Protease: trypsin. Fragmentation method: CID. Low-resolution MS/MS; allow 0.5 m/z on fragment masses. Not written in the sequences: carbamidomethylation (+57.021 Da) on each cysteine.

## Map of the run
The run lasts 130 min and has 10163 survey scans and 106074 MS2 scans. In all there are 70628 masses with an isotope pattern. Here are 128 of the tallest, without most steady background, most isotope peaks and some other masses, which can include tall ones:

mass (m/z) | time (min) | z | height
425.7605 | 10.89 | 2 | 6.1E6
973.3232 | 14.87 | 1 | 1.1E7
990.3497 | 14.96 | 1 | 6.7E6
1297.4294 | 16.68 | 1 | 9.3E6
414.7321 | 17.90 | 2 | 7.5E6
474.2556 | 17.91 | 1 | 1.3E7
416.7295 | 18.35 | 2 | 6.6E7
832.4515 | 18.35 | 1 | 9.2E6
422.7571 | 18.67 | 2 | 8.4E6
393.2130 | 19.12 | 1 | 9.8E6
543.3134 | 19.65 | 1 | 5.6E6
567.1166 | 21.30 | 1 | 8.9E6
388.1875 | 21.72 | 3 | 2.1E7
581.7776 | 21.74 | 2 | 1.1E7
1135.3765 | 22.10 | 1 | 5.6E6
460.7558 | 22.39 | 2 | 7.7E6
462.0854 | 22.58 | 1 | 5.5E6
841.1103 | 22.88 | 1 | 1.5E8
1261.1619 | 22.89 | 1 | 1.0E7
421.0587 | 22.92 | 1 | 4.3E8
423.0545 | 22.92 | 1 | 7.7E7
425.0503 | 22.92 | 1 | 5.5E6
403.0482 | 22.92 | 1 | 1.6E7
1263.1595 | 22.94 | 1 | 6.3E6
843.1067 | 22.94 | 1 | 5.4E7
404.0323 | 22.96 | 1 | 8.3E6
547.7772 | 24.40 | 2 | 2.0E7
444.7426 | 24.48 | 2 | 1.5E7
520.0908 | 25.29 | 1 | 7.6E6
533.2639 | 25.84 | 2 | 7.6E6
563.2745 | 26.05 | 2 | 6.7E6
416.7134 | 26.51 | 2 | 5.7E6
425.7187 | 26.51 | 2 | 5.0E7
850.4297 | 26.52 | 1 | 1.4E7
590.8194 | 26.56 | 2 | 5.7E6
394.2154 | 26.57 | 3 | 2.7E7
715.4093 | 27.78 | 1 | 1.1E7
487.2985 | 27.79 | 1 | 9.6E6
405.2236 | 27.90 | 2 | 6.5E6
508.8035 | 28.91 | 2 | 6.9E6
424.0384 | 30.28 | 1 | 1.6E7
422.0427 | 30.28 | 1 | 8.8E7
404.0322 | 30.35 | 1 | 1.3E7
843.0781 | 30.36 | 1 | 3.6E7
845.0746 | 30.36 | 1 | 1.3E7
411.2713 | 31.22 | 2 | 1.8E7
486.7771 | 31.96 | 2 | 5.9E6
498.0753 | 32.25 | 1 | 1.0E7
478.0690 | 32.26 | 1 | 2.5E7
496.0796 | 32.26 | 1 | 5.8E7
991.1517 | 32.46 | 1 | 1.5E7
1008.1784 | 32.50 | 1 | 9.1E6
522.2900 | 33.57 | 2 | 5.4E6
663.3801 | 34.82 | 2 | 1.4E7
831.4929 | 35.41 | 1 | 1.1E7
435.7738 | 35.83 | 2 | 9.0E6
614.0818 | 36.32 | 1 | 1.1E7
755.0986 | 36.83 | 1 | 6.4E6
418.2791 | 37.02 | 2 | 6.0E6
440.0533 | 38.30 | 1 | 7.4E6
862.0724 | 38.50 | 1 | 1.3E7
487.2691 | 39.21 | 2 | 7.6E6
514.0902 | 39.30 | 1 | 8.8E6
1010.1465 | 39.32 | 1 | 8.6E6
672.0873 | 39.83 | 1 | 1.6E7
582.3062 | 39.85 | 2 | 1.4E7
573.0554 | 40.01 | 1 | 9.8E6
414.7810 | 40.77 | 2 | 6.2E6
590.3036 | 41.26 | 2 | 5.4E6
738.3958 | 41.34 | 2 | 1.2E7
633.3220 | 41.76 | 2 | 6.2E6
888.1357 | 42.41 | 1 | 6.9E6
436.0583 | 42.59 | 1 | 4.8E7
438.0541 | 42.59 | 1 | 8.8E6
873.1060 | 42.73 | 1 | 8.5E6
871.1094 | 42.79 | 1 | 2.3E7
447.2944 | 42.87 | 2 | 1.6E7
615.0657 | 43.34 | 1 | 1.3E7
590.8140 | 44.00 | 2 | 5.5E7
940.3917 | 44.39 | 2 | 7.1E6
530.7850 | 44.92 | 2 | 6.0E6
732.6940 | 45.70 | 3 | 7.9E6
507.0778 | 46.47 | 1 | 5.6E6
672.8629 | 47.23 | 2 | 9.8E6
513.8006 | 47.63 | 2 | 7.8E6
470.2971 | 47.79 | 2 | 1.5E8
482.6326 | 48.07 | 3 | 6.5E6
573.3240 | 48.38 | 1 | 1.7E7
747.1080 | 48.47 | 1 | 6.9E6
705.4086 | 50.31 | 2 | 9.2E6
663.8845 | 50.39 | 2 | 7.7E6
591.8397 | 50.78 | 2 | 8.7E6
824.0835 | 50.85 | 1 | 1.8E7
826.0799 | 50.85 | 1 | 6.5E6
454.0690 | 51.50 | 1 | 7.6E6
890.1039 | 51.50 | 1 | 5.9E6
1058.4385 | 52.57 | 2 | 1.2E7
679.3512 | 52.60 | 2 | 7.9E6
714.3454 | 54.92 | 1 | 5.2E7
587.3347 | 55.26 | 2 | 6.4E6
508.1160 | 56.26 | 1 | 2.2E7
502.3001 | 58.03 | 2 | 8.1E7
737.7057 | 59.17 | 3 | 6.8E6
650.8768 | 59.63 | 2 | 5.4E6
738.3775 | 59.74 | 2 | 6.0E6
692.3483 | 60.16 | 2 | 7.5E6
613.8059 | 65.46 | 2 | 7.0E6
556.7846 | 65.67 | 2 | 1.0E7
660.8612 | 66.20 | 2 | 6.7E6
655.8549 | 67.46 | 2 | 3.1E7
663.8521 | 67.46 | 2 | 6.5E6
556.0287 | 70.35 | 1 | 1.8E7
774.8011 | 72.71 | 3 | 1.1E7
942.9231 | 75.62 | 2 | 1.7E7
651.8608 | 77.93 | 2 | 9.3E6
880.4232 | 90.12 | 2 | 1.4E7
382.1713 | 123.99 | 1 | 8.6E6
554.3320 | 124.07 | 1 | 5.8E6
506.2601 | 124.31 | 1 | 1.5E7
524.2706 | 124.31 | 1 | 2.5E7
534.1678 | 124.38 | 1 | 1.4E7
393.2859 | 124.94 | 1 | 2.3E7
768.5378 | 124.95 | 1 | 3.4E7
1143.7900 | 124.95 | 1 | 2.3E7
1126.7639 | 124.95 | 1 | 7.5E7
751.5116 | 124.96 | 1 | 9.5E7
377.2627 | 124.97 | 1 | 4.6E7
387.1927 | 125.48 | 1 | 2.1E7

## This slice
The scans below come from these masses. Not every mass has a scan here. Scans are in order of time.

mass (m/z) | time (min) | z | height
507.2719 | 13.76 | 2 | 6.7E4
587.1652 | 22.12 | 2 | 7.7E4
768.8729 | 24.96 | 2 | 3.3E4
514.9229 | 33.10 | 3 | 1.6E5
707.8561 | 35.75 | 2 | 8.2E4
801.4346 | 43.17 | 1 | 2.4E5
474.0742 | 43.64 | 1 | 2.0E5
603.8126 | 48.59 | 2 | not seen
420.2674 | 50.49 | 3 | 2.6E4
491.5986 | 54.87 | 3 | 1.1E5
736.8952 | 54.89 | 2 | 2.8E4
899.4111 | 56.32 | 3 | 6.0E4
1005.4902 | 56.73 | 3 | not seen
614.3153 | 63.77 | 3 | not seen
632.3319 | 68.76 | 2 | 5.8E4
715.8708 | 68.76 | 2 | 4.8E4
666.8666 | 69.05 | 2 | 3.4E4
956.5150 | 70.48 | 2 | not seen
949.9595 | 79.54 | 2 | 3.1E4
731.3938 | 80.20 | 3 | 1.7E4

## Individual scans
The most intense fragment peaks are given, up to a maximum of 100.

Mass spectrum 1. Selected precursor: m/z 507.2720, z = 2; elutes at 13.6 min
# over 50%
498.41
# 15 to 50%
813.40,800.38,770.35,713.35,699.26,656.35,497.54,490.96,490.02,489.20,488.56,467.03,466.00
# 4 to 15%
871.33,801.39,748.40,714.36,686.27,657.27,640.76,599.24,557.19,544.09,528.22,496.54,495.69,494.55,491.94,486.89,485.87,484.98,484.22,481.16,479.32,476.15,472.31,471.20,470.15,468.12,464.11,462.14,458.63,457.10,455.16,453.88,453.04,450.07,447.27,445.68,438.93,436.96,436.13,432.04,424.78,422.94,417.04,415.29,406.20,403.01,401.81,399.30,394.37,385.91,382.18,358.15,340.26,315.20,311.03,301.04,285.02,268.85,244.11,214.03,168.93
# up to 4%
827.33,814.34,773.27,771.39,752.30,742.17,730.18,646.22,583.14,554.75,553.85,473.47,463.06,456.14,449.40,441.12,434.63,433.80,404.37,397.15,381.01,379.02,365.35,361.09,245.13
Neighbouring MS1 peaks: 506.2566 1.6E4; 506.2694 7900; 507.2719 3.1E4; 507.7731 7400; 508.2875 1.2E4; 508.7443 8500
Possible identities:
1) AAASGGAAAAAPK: 0.99
Peaks accounted for: parent-H2O²⁺ (498.41) | b11 (770.35) | y9 (713.35) | b10 (699.26) | y8 (656.35) | y10 (800.38) | y6 (528.22) | y3 (315.20) | y2 (244.11) | b4 (301.04) | y10+i (801.39) | y8+i (657.27) | b5 (358.15) | y9+i (714.36) | b8 (557.19) | b3 (214.03) | y11 (871.33) | y7 (599.24) | b11+i (771.39) | b6-H2O (397.15) | b11-H2O (752.30)

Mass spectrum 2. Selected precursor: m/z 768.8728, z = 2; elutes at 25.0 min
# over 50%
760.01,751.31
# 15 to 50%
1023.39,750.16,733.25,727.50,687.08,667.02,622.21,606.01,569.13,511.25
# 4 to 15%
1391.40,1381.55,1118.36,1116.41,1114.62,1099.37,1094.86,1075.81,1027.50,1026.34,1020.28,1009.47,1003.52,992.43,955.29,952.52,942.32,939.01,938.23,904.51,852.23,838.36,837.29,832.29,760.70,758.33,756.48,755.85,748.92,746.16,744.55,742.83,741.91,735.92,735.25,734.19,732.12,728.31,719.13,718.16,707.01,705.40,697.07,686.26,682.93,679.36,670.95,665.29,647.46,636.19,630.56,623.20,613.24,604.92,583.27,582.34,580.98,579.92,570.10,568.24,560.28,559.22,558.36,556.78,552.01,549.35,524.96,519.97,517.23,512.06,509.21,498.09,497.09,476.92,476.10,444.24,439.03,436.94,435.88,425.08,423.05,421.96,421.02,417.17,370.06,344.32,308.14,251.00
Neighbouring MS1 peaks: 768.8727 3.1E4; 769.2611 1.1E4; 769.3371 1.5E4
Possible identities:
1) QQADAADSPAAPAPAR: 0.99
Peaks accounted for: parent-H2O²⁺ (760.01) | y8 (750.16) | y5 (511.25) | y11 (1023.39) | b5-NH3 (497.09) | y10 (952.52) | y6 (582.34) | y5+i (512.06) | b11-NH3 (1009.47) | b4-H2O (425.08) | b6-NH3 (568.24) | b10 (955.29) | y9 (837.29) | b11 (1026.34) | y6+i (583.27)

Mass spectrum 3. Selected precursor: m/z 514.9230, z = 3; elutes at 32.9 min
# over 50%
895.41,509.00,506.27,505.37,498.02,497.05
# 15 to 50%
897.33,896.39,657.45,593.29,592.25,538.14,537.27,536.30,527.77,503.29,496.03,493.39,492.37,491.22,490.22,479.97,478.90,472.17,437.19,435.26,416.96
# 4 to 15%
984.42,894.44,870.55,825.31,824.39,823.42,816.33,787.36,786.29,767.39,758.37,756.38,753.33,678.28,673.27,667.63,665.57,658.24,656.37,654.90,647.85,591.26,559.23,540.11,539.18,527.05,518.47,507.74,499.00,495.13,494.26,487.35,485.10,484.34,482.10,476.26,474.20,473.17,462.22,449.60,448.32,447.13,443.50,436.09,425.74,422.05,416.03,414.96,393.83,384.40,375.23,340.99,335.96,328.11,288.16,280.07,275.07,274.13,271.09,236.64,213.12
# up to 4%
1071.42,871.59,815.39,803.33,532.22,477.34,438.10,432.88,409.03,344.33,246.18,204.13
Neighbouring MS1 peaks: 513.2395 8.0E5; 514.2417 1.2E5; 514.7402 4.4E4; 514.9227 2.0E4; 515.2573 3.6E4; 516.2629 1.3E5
Possible identities:
1) VLYHEDLNSPEAR: 0.99
Peaks accounted for: parent-H2O³⁺ (509.00) | y4 (472.17) | b9²⁺ (536.30) | y5 (559.23) | b4-H2O (495.13) | y4+i (473.17) | y5²⁺ (280.07) | y7 (786.29) | y7²⁺ (393.83) | y3 (375.23) | b2 (213.12) | y6 (673.27) | y7+i (787.36) | b7 (870.55) | b8 (984.42) | y2 (246.18) | b9 (1071.42)

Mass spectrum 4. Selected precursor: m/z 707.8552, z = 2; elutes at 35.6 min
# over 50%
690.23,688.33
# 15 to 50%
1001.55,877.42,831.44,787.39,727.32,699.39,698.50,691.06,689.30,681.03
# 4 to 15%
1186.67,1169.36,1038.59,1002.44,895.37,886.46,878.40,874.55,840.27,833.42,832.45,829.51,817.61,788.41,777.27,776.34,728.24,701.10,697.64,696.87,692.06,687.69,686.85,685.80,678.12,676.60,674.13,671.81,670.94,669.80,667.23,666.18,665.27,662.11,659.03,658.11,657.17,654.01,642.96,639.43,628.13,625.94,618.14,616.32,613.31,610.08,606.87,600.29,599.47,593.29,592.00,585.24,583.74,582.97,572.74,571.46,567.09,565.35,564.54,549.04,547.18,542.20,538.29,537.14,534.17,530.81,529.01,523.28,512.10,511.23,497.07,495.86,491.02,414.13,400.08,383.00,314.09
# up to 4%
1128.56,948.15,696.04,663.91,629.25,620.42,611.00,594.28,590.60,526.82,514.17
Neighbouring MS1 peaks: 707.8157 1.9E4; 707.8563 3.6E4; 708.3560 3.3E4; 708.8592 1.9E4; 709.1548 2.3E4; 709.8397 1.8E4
Possible identities:
1) VEGQDVVPSEEVK: 0.99
Peaks accounted for: y6 (688.33) | y6+i (689.30) | parent-H2O²⁺ (698.50) | y7 (787.39) | b7 (727.32) | y9 (1001.55) | b6 (628.13) | y7+i (788.41) | b4 (414.13) | y11 (1186.67) | y10²⁺ (565.35) | b5-H2O (511.23) | y8 (886.46) | b7+i (728.24) | y9+i (1002.44) | b6+i (629.25)

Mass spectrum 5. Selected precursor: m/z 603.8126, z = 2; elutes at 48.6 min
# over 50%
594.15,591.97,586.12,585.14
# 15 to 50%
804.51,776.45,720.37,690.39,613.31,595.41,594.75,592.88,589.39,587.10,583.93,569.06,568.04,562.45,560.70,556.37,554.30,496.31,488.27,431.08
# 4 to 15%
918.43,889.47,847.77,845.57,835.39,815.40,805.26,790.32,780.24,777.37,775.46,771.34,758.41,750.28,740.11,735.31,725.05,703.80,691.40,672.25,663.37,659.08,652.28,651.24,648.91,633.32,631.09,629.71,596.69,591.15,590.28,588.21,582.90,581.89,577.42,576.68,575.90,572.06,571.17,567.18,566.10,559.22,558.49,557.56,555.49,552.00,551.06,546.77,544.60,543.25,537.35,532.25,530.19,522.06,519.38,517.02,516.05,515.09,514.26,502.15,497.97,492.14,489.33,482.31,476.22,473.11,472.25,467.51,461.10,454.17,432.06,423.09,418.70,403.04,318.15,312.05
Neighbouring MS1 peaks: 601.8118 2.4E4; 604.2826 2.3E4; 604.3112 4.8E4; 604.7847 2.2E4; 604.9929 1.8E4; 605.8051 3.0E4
Possible identities:
1) GM[Oxidation]LLYGPPGTGK: 0.99
Peaks accounted for: parent-H2O²⁺ (594.75) | y8 (776.45) | y7 (613.31) | y6 (556.37) | b4 (431.08) | y8+i (777.37) | y9 (889.47) | b6 (651.24) | b3 (318.15) | b8 (845.57) | b6-H2O (633.32) | y8-H2O (758.41)

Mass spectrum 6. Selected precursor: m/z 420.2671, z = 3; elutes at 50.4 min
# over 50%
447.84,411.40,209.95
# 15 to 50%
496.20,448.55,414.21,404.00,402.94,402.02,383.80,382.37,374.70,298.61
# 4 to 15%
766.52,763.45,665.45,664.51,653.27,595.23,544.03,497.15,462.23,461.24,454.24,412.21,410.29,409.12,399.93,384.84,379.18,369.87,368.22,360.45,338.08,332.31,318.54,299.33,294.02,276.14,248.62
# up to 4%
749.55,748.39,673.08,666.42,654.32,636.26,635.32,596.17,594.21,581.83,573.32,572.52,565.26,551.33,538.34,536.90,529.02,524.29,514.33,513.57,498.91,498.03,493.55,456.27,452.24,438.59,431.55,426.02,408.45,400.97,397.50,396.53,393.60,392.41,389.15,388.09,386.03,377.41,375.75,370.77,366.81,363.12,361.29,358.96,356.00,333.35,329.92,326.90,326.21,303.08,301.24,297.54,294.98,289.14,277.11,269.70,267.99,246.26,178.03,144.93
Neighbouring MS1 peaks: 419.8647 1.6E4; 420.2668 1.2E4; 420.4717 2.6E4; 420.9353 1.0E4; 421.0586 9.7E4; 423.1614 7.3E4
Possible identities:
1) KLLVPLVSAYR: 0.95
Peaks accounted for: b7²⁺ (382.37) | y7²⁺ (402.94) | y4 (496.20) | y5²⁺ (298.61) | parent-H2O³⁺ (414.21) | b6 (664.51) | y4²⁺ (248.62) | y4+i (497.15) | y3 (409.12) | y5 (595.23) | b4 (454.24) | b6+i (665.45) | b7 (763.45) | b5 (551.33) | y5+i (596.17)

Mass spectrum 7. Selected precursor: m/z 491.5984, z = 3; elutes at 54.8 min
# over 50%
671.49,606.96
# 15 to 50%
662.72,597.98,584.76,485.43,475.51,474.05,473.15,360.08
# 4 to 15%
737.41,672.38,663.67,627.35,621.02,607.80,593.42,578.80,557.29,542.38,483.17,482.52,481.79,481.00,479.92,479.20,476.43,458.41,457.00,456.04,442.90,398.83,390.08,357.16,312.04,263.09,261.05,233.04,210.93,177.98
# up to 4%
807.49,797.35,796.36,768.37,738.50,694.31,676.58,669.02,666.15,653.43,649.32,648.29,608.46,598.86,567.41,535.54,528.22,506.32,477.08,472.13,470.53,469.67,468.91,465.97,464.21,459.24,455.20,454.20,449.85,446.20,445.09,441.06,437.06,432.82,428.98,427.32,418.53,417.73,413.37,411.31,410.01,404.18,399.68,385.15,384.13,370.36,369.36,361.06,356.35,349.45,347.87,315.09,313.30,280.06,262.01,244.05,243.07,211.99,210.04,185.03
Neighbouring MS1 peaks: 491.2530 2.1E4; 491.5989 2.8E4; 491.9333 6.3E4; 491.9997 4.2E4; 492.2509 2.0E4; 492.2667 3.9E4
Possible identities:
1) MEELYLHSLPIK: 0.99
Peaks accounted for: y10²⁺ (606.96) | y11²⁺ (671.49) | y9²⁺ (542.38) | b2 (261.05) | y5 (557.29) | y3 (357.16) | y7 (807.49)

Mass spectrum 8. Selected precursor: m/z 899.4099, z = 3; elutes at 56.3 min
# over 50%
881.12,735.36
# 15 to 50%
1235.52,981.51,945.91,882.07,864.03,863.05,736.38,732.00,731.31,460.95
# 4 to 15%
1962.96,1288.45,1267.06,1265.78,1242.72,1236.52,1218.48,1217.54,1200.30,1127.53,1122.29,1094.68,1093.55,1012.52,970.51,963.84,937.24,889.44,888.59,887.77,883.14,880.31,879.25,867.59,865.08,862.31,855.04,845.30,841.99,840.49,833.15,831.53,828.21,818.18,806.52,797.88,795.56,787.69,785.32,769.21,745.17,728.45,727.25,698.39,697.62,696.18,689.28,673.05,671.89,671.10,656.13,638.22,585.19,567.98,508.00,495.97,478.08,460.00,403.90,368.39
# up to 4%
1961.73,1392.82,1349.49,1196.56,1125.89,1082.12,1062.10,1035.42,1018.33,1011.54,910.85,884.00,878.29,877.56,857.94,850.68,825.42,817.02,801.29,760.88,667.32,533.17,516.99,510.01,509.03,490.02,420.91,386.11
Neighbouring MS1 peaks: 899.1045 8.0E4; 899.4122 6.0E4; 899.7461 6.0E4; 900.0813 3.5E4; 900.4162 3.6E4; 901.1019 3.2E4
Possible identities:
1) NVAIDDDEYSLPQDDEAAPPPPAEK: 0.90
Peaks accounted for: y7 (735.36) | y14²⁺ or b13²⁺ (731.31) | b11 (1235.52) | y7+i (736.38) | b18²⁺ (981.51) | b17²⁺ (945.91) | y8 (806.52) | b11-NH3 or y12-H2O (1218.48) | y16²⁺ (831.53) | b11-H2O (1217.54) | y6 (638.22) | b10 (1122.29) | b9-NH3 (1018.33) | b9 (1035.42) | b18 (1961.73) | y9 (877.56)

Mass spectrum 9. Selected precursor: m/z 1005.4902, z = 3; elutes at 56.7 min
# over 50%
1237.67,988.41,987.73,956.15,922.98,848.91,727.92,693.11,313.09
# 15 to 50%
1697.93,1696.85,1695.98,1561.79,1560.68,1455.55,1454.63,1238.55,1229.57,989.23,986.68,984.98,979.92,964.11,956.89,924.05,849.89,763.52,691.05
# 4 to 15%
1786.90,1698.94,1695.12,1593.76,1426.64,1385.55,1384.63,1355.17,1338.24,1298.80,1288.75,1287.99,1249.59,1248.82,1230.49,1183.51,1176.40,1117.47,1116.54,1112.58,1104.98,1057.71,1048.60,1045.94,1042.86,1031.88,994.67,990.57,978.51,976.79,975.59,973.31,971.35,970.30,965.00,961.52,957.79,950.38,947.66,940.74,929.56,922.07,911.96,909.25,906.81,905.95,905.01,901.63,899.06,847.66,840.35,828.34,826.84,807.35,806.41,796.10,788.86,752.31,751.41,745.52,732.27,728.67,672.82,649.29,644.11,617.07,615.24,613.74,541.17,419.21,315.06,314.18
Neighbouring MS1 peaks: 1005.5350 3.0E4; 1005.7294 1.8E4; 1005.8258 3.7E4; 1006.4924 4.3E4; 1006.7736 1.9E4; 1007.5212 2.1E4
Possible identities:
1) AVAVVTPPAPAAEGEEAPQPEEEQVVDER: 0.90
Peaks accounted for: y23²⁺ (1237.67) | y12²⁺ (727.92) | y10 (1229.57) | b17 (1560.68) | y12 (1454.63) | y12+i (1455.55) | y13²⁺ (763.52) | b17+i (1561.79) | b6 (541.17) | y24²⁺ (1287.99) | b26²⁺ (1298.80) | y10+i (1230.49) | y10²⁺ (615.24) | b16²⁺ or y6 (745.52) | y14²⁺ (828.34) | b9 (806.41) | y3 (419.21) | y20²⁺ (1104.98)

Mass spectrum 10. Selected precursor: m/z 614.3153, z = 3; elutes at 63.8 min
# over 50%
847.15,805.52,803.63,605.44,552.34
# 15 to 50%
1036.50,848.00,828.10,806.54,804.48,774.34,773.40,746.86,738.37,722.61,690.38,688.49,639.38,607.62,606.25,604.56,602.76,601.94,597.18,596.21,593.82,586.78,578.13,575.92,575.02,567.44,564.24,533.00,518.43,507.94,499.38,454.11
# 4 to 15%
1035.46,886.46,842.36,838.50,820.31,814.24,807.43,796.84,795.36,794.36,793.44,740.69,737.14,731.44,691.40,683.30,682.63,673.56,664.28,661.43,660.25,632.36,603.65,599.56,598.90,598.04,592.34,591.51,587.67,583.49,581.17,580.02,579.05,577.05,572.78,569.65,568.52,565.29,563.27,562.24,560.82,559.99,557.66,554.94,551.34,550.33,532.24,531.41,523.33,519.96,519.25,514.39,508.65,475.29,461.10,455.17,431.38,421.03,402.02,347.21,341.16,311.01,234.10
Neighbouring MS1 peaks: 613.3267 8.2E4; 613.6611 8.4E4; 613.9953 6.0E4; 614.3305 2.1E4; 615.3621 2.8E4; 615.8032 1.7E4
Possible identities:
1) SFN[Deamidated]AGQTSLEDLVFAIK: 0.40
2) SFNAGQ[Deamidated]TSLEDLVFAIK: 0.15
3) something unlisted: 0.45
Positional isomers that this scan does not fully resolve.
Peaks accounted for, taking the likeliest candidate: y7 (805.52) | y15²⁺ (803.63) | y7+i (806.54) | y14²⁺ or b14-H2O²⁺ (746.86) | b10 (1036.50) | y6 (690.38) | y12²⁺ or b13²⁺ (682.63) | b8 (794.36) | y6+i (691.40) | b4 (421.03)

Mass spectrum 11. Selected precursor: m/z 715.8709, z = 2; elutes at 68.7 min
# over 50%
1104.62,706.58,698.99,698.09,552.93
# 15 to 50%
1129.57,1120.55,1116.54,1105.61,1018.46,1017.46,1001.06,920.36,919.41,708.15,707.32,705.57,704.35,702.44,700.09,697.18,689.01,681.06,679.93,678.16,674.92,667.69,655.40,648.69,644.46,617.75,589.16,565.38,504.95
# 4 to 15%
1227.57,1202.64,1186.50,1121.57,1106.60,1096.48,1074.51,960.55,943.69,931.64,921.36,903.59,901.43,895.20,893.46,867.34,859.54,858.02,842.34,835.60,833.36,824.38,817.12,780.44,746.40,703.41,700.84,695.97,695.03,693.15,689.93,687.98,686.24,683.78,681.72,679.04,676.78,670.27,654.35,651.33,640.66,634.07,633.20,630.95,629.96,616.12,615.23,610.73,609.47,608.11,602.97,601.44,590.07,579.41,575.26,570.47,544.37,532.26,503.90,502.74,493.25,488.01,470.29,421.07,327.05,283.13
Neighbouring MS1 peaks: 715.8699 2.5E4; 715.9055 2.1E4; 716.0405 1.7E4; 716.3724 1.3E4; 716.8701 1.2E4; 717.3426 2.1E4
Possible identities:
1) FYSLSMLGTLNGK: 0.85
2) something unlisted: 0.15
Peaks accounted for: parent-H2O²⁺ (706.58) | y6 (589.16) | y9 (920.36) | y7 (702.44) | y11 (1120.55) | y8 (833.36) | b7 (842.34) | y11+i (1121.57) | b7-H2O (824.38) | b11 (1227.57) | y5 (532.26) | a2 (283.13) | b4-H2O (493.25) | y7+i (703.41) | y9+i (921.36) | y6+i (590.07)

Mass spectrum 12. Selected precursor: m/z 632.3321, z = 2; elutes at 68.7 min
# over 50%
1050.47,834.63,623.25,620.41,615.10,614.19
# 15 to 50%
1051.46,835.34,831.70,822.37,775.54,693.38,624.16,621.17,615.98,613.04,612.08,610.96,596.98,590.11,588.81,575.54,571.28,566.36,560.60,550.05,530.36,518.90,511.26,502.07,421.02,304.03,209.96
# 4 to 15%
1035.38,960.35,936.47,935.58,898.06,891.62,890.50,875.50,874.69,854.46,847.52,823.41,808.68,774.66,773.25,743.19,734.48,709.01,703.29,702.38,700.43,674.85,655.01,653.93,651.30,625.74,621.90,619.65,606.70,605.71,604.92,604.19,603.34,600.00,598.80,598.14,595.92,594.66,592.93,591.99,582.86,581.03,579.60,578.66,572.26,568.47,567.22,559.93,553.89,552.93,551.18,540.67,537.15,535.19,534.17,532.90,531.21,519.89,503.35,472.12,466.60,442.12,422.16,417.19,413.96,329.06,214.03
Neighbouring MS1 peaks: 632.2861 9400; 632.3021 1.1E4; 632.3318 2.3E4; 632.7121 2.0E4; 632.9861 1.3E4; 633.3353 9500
Possible identities:
1) NVDLEYLLER: 0.99
Peaks accounted for: parent-H2O²⁺ (623.25) | y8 (1050.47) | y8+i (1051.46) | y6 (822.37) | y5 (693.38) | y4 (530.36) | b5 (571.28) | y2 (304.03) | y9²⁺ (575.54) | y7 (935.58) | y3 (417.19) | b3 (329.06) | b4 (442.12) | b2 (214.03) | y6+i (823.41) | y7+i (936.47)

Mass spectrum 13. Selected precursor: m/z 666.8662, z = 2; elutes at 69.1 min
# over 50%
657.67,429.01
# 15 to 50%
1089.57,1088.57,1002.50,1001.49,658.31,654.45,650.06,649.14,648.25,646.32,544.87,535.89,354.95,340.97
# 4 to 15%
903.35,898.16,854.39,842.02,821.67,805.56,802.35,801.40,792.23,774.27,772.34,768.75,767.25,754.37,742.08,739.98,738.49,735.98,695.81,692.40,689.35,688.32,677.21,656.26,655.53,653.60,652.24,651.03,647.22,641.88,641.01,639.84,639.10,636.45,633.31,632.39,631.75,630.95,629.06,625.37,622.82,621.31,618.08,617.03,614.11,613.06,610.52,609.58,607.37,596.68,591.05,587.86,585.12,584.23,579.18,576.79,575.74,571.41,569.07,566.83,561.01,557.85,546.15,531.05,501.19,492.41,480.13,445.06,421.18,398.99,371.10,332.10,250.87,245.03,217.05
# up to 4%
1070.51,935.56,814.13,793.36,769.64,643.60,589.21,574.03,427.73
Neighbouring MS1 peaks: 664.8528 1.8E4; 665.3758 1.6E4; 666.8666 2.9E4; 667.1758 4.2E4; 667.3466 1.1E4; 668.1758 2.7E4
Possible identities:
1) IMSPVLLVDMSK: 0.98
Peaks accounted for: b4 (429.01) | parent-H2O²⁺ (657.67) | y10 (1088.57) | y10-H2O²⁺ (535.89) | y9 (1001.49) | y10²⁺ (544.87) | y9+i (1002.50) | y10+i (1089.57) | y7 (805.56) | y4 (480.13) | b3 (332.10) | y5 (579.18) | b7 (754.37) | b2 (245.03) | y10-H2O (1070.51)

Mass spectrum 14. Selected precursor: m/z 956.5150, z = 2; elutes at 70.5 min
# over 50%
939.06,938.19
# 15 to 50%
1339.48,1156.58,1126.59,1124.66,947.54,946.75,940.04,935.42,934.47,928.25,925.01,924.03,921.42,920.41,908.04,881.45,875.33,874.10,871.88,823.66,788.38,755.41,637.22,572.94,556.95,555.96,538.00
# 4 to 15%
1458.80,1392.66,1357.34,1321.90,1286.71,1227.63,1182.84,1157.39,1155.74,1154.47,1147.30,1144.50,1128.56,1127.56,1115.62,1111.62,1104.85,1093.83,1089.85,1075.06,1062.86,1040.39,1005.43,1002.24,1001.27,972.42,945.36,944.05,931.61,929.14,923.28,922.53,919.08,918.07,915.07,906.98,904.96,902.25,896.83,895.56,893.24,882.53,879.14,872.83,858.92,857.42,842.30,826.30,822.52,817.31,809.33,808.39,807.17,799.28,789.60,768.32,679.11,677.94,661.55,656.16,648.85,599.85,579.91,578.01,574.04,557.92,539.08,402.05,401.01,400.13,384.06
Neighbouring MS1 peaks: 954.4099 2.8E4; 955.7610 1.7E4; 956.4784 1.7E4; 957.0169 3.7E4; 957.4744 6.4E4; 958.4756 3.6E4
Possible identities:
1) MPIIETTPQLPINPYGK: 0.65
2) something unlisted: 0.35
Peaks accounted for: y10 (1126.59) | parent-H2O²⁺ (947.54) | b10 (1124.66) | y7 (788.38) | b7-H2O (768.32) | y10+i (1127.56) | y11 (1227.63) | y15²⁺ (842.30)

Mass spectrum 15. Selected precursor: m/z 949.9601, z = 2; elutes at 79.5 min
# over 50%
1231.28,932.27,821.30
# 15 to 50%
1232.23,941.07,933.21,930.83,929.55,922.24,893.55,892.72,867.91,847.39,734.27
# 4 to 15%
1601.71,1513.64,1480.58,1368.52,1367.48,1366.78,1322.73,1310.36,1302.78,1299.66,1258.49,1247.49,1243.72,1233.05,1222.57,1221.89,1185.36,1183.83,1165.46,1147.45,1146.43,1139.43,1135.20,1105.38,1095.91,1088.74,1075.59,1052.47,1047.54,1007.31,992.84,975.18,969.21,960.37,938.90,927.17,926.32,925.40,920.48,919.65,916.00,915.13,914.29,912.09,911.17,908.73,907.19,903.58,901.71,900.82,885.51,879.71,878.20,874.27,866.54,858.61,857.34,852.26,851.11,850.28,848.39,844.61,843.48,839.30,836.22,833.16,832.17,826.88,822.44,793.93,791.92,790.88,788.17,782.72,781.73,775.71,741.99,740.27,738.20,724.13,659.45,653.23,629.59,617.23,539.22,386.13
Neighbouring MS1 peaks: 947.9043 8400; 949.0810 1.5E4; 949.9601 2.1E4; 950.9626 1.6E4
Possible identities:
1) GAGISFGSFDILSDEEVR: 0.90
Peaks accounted for: y7 (847.39) | parent-H2O²⁺ (941.07) | y6 (734.27) | b5 (386.13) | y9 (1075.59) | b11 (1052.47) | b14 (1367.48) | y15²⁺ (857.34) | y8 (960.37) | y13 (1513.64) | y10 (1222.57) | b12 (1165.46) | y12 (1366.78) | y7+i (848.39) | b8-H2O (659.45)

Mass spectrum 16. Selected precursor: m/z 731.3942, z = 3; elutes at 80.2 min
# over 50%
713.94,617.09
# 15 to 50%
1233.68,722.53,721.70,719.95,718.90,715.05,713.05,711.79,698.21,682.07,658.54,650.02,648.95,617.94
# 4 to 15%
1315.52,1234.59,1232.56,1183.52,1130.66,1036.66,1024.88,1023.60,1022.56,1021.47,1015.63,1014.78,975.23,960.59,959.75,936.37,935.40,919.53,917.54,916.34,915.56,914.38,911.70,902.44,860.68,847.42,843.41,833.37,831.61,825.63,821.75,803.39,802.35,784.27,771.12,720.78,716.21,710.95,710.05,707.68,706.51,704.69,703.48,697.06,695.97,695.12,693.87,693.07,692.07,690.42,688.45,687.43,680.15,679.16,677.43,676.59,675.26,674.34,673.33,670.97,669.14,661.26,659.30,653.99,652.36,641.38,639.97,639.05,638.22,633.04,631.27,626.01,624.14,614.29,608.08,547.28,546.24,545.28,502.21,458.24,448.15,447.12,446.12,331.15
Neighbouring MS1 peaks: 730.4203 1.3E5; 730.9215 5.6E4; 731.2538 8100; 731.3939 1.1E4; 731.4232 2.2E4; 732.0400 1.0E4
Possible identities: no confident match

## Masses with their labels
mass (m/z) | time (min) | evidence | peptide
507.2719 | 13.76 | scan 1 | AAASGGAAAAAPK
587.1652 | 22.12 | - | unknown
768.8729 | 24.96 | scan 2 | QQADAADSPAAPAPAR
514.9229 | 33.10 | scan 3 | VLYHEDLNSPEAR
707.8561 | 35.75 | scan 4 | VEGQDVVPSEEVK
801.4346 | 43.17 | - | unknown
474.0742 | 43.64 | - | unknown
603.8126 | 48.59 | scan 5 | GM[Oxidation]LLYGPPGTGK
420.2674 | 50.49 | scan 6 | KLLVPLVSAYR
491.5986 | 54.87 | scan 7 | MEELYLHSLPIK
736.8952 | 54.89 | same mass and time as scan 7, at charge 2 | MEELYLHSLPIK
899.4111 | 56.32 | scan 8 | NVAIDDDEYSLPQDDEAAPPPPAEK
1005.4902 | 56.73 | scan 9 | AVAVVTPPAPAAEGEEAPQPEEEQVVDER
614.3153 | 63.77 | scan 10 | SFN[Deamidated]AGQTSLEDLVFAIK (only a guess)
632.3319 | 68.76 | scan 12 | NVDLEYLLER
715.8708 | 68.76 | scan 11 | FYSLSMLGTLNGK
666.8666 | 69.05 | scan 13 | IMSPVLLVDMSK
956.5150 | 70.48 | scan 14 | MPIIETTPQLPINPYGK (uncertain)
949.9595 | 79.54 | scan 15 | GAGISFGSFDILSDEEVR
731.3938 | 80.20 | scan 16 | unknown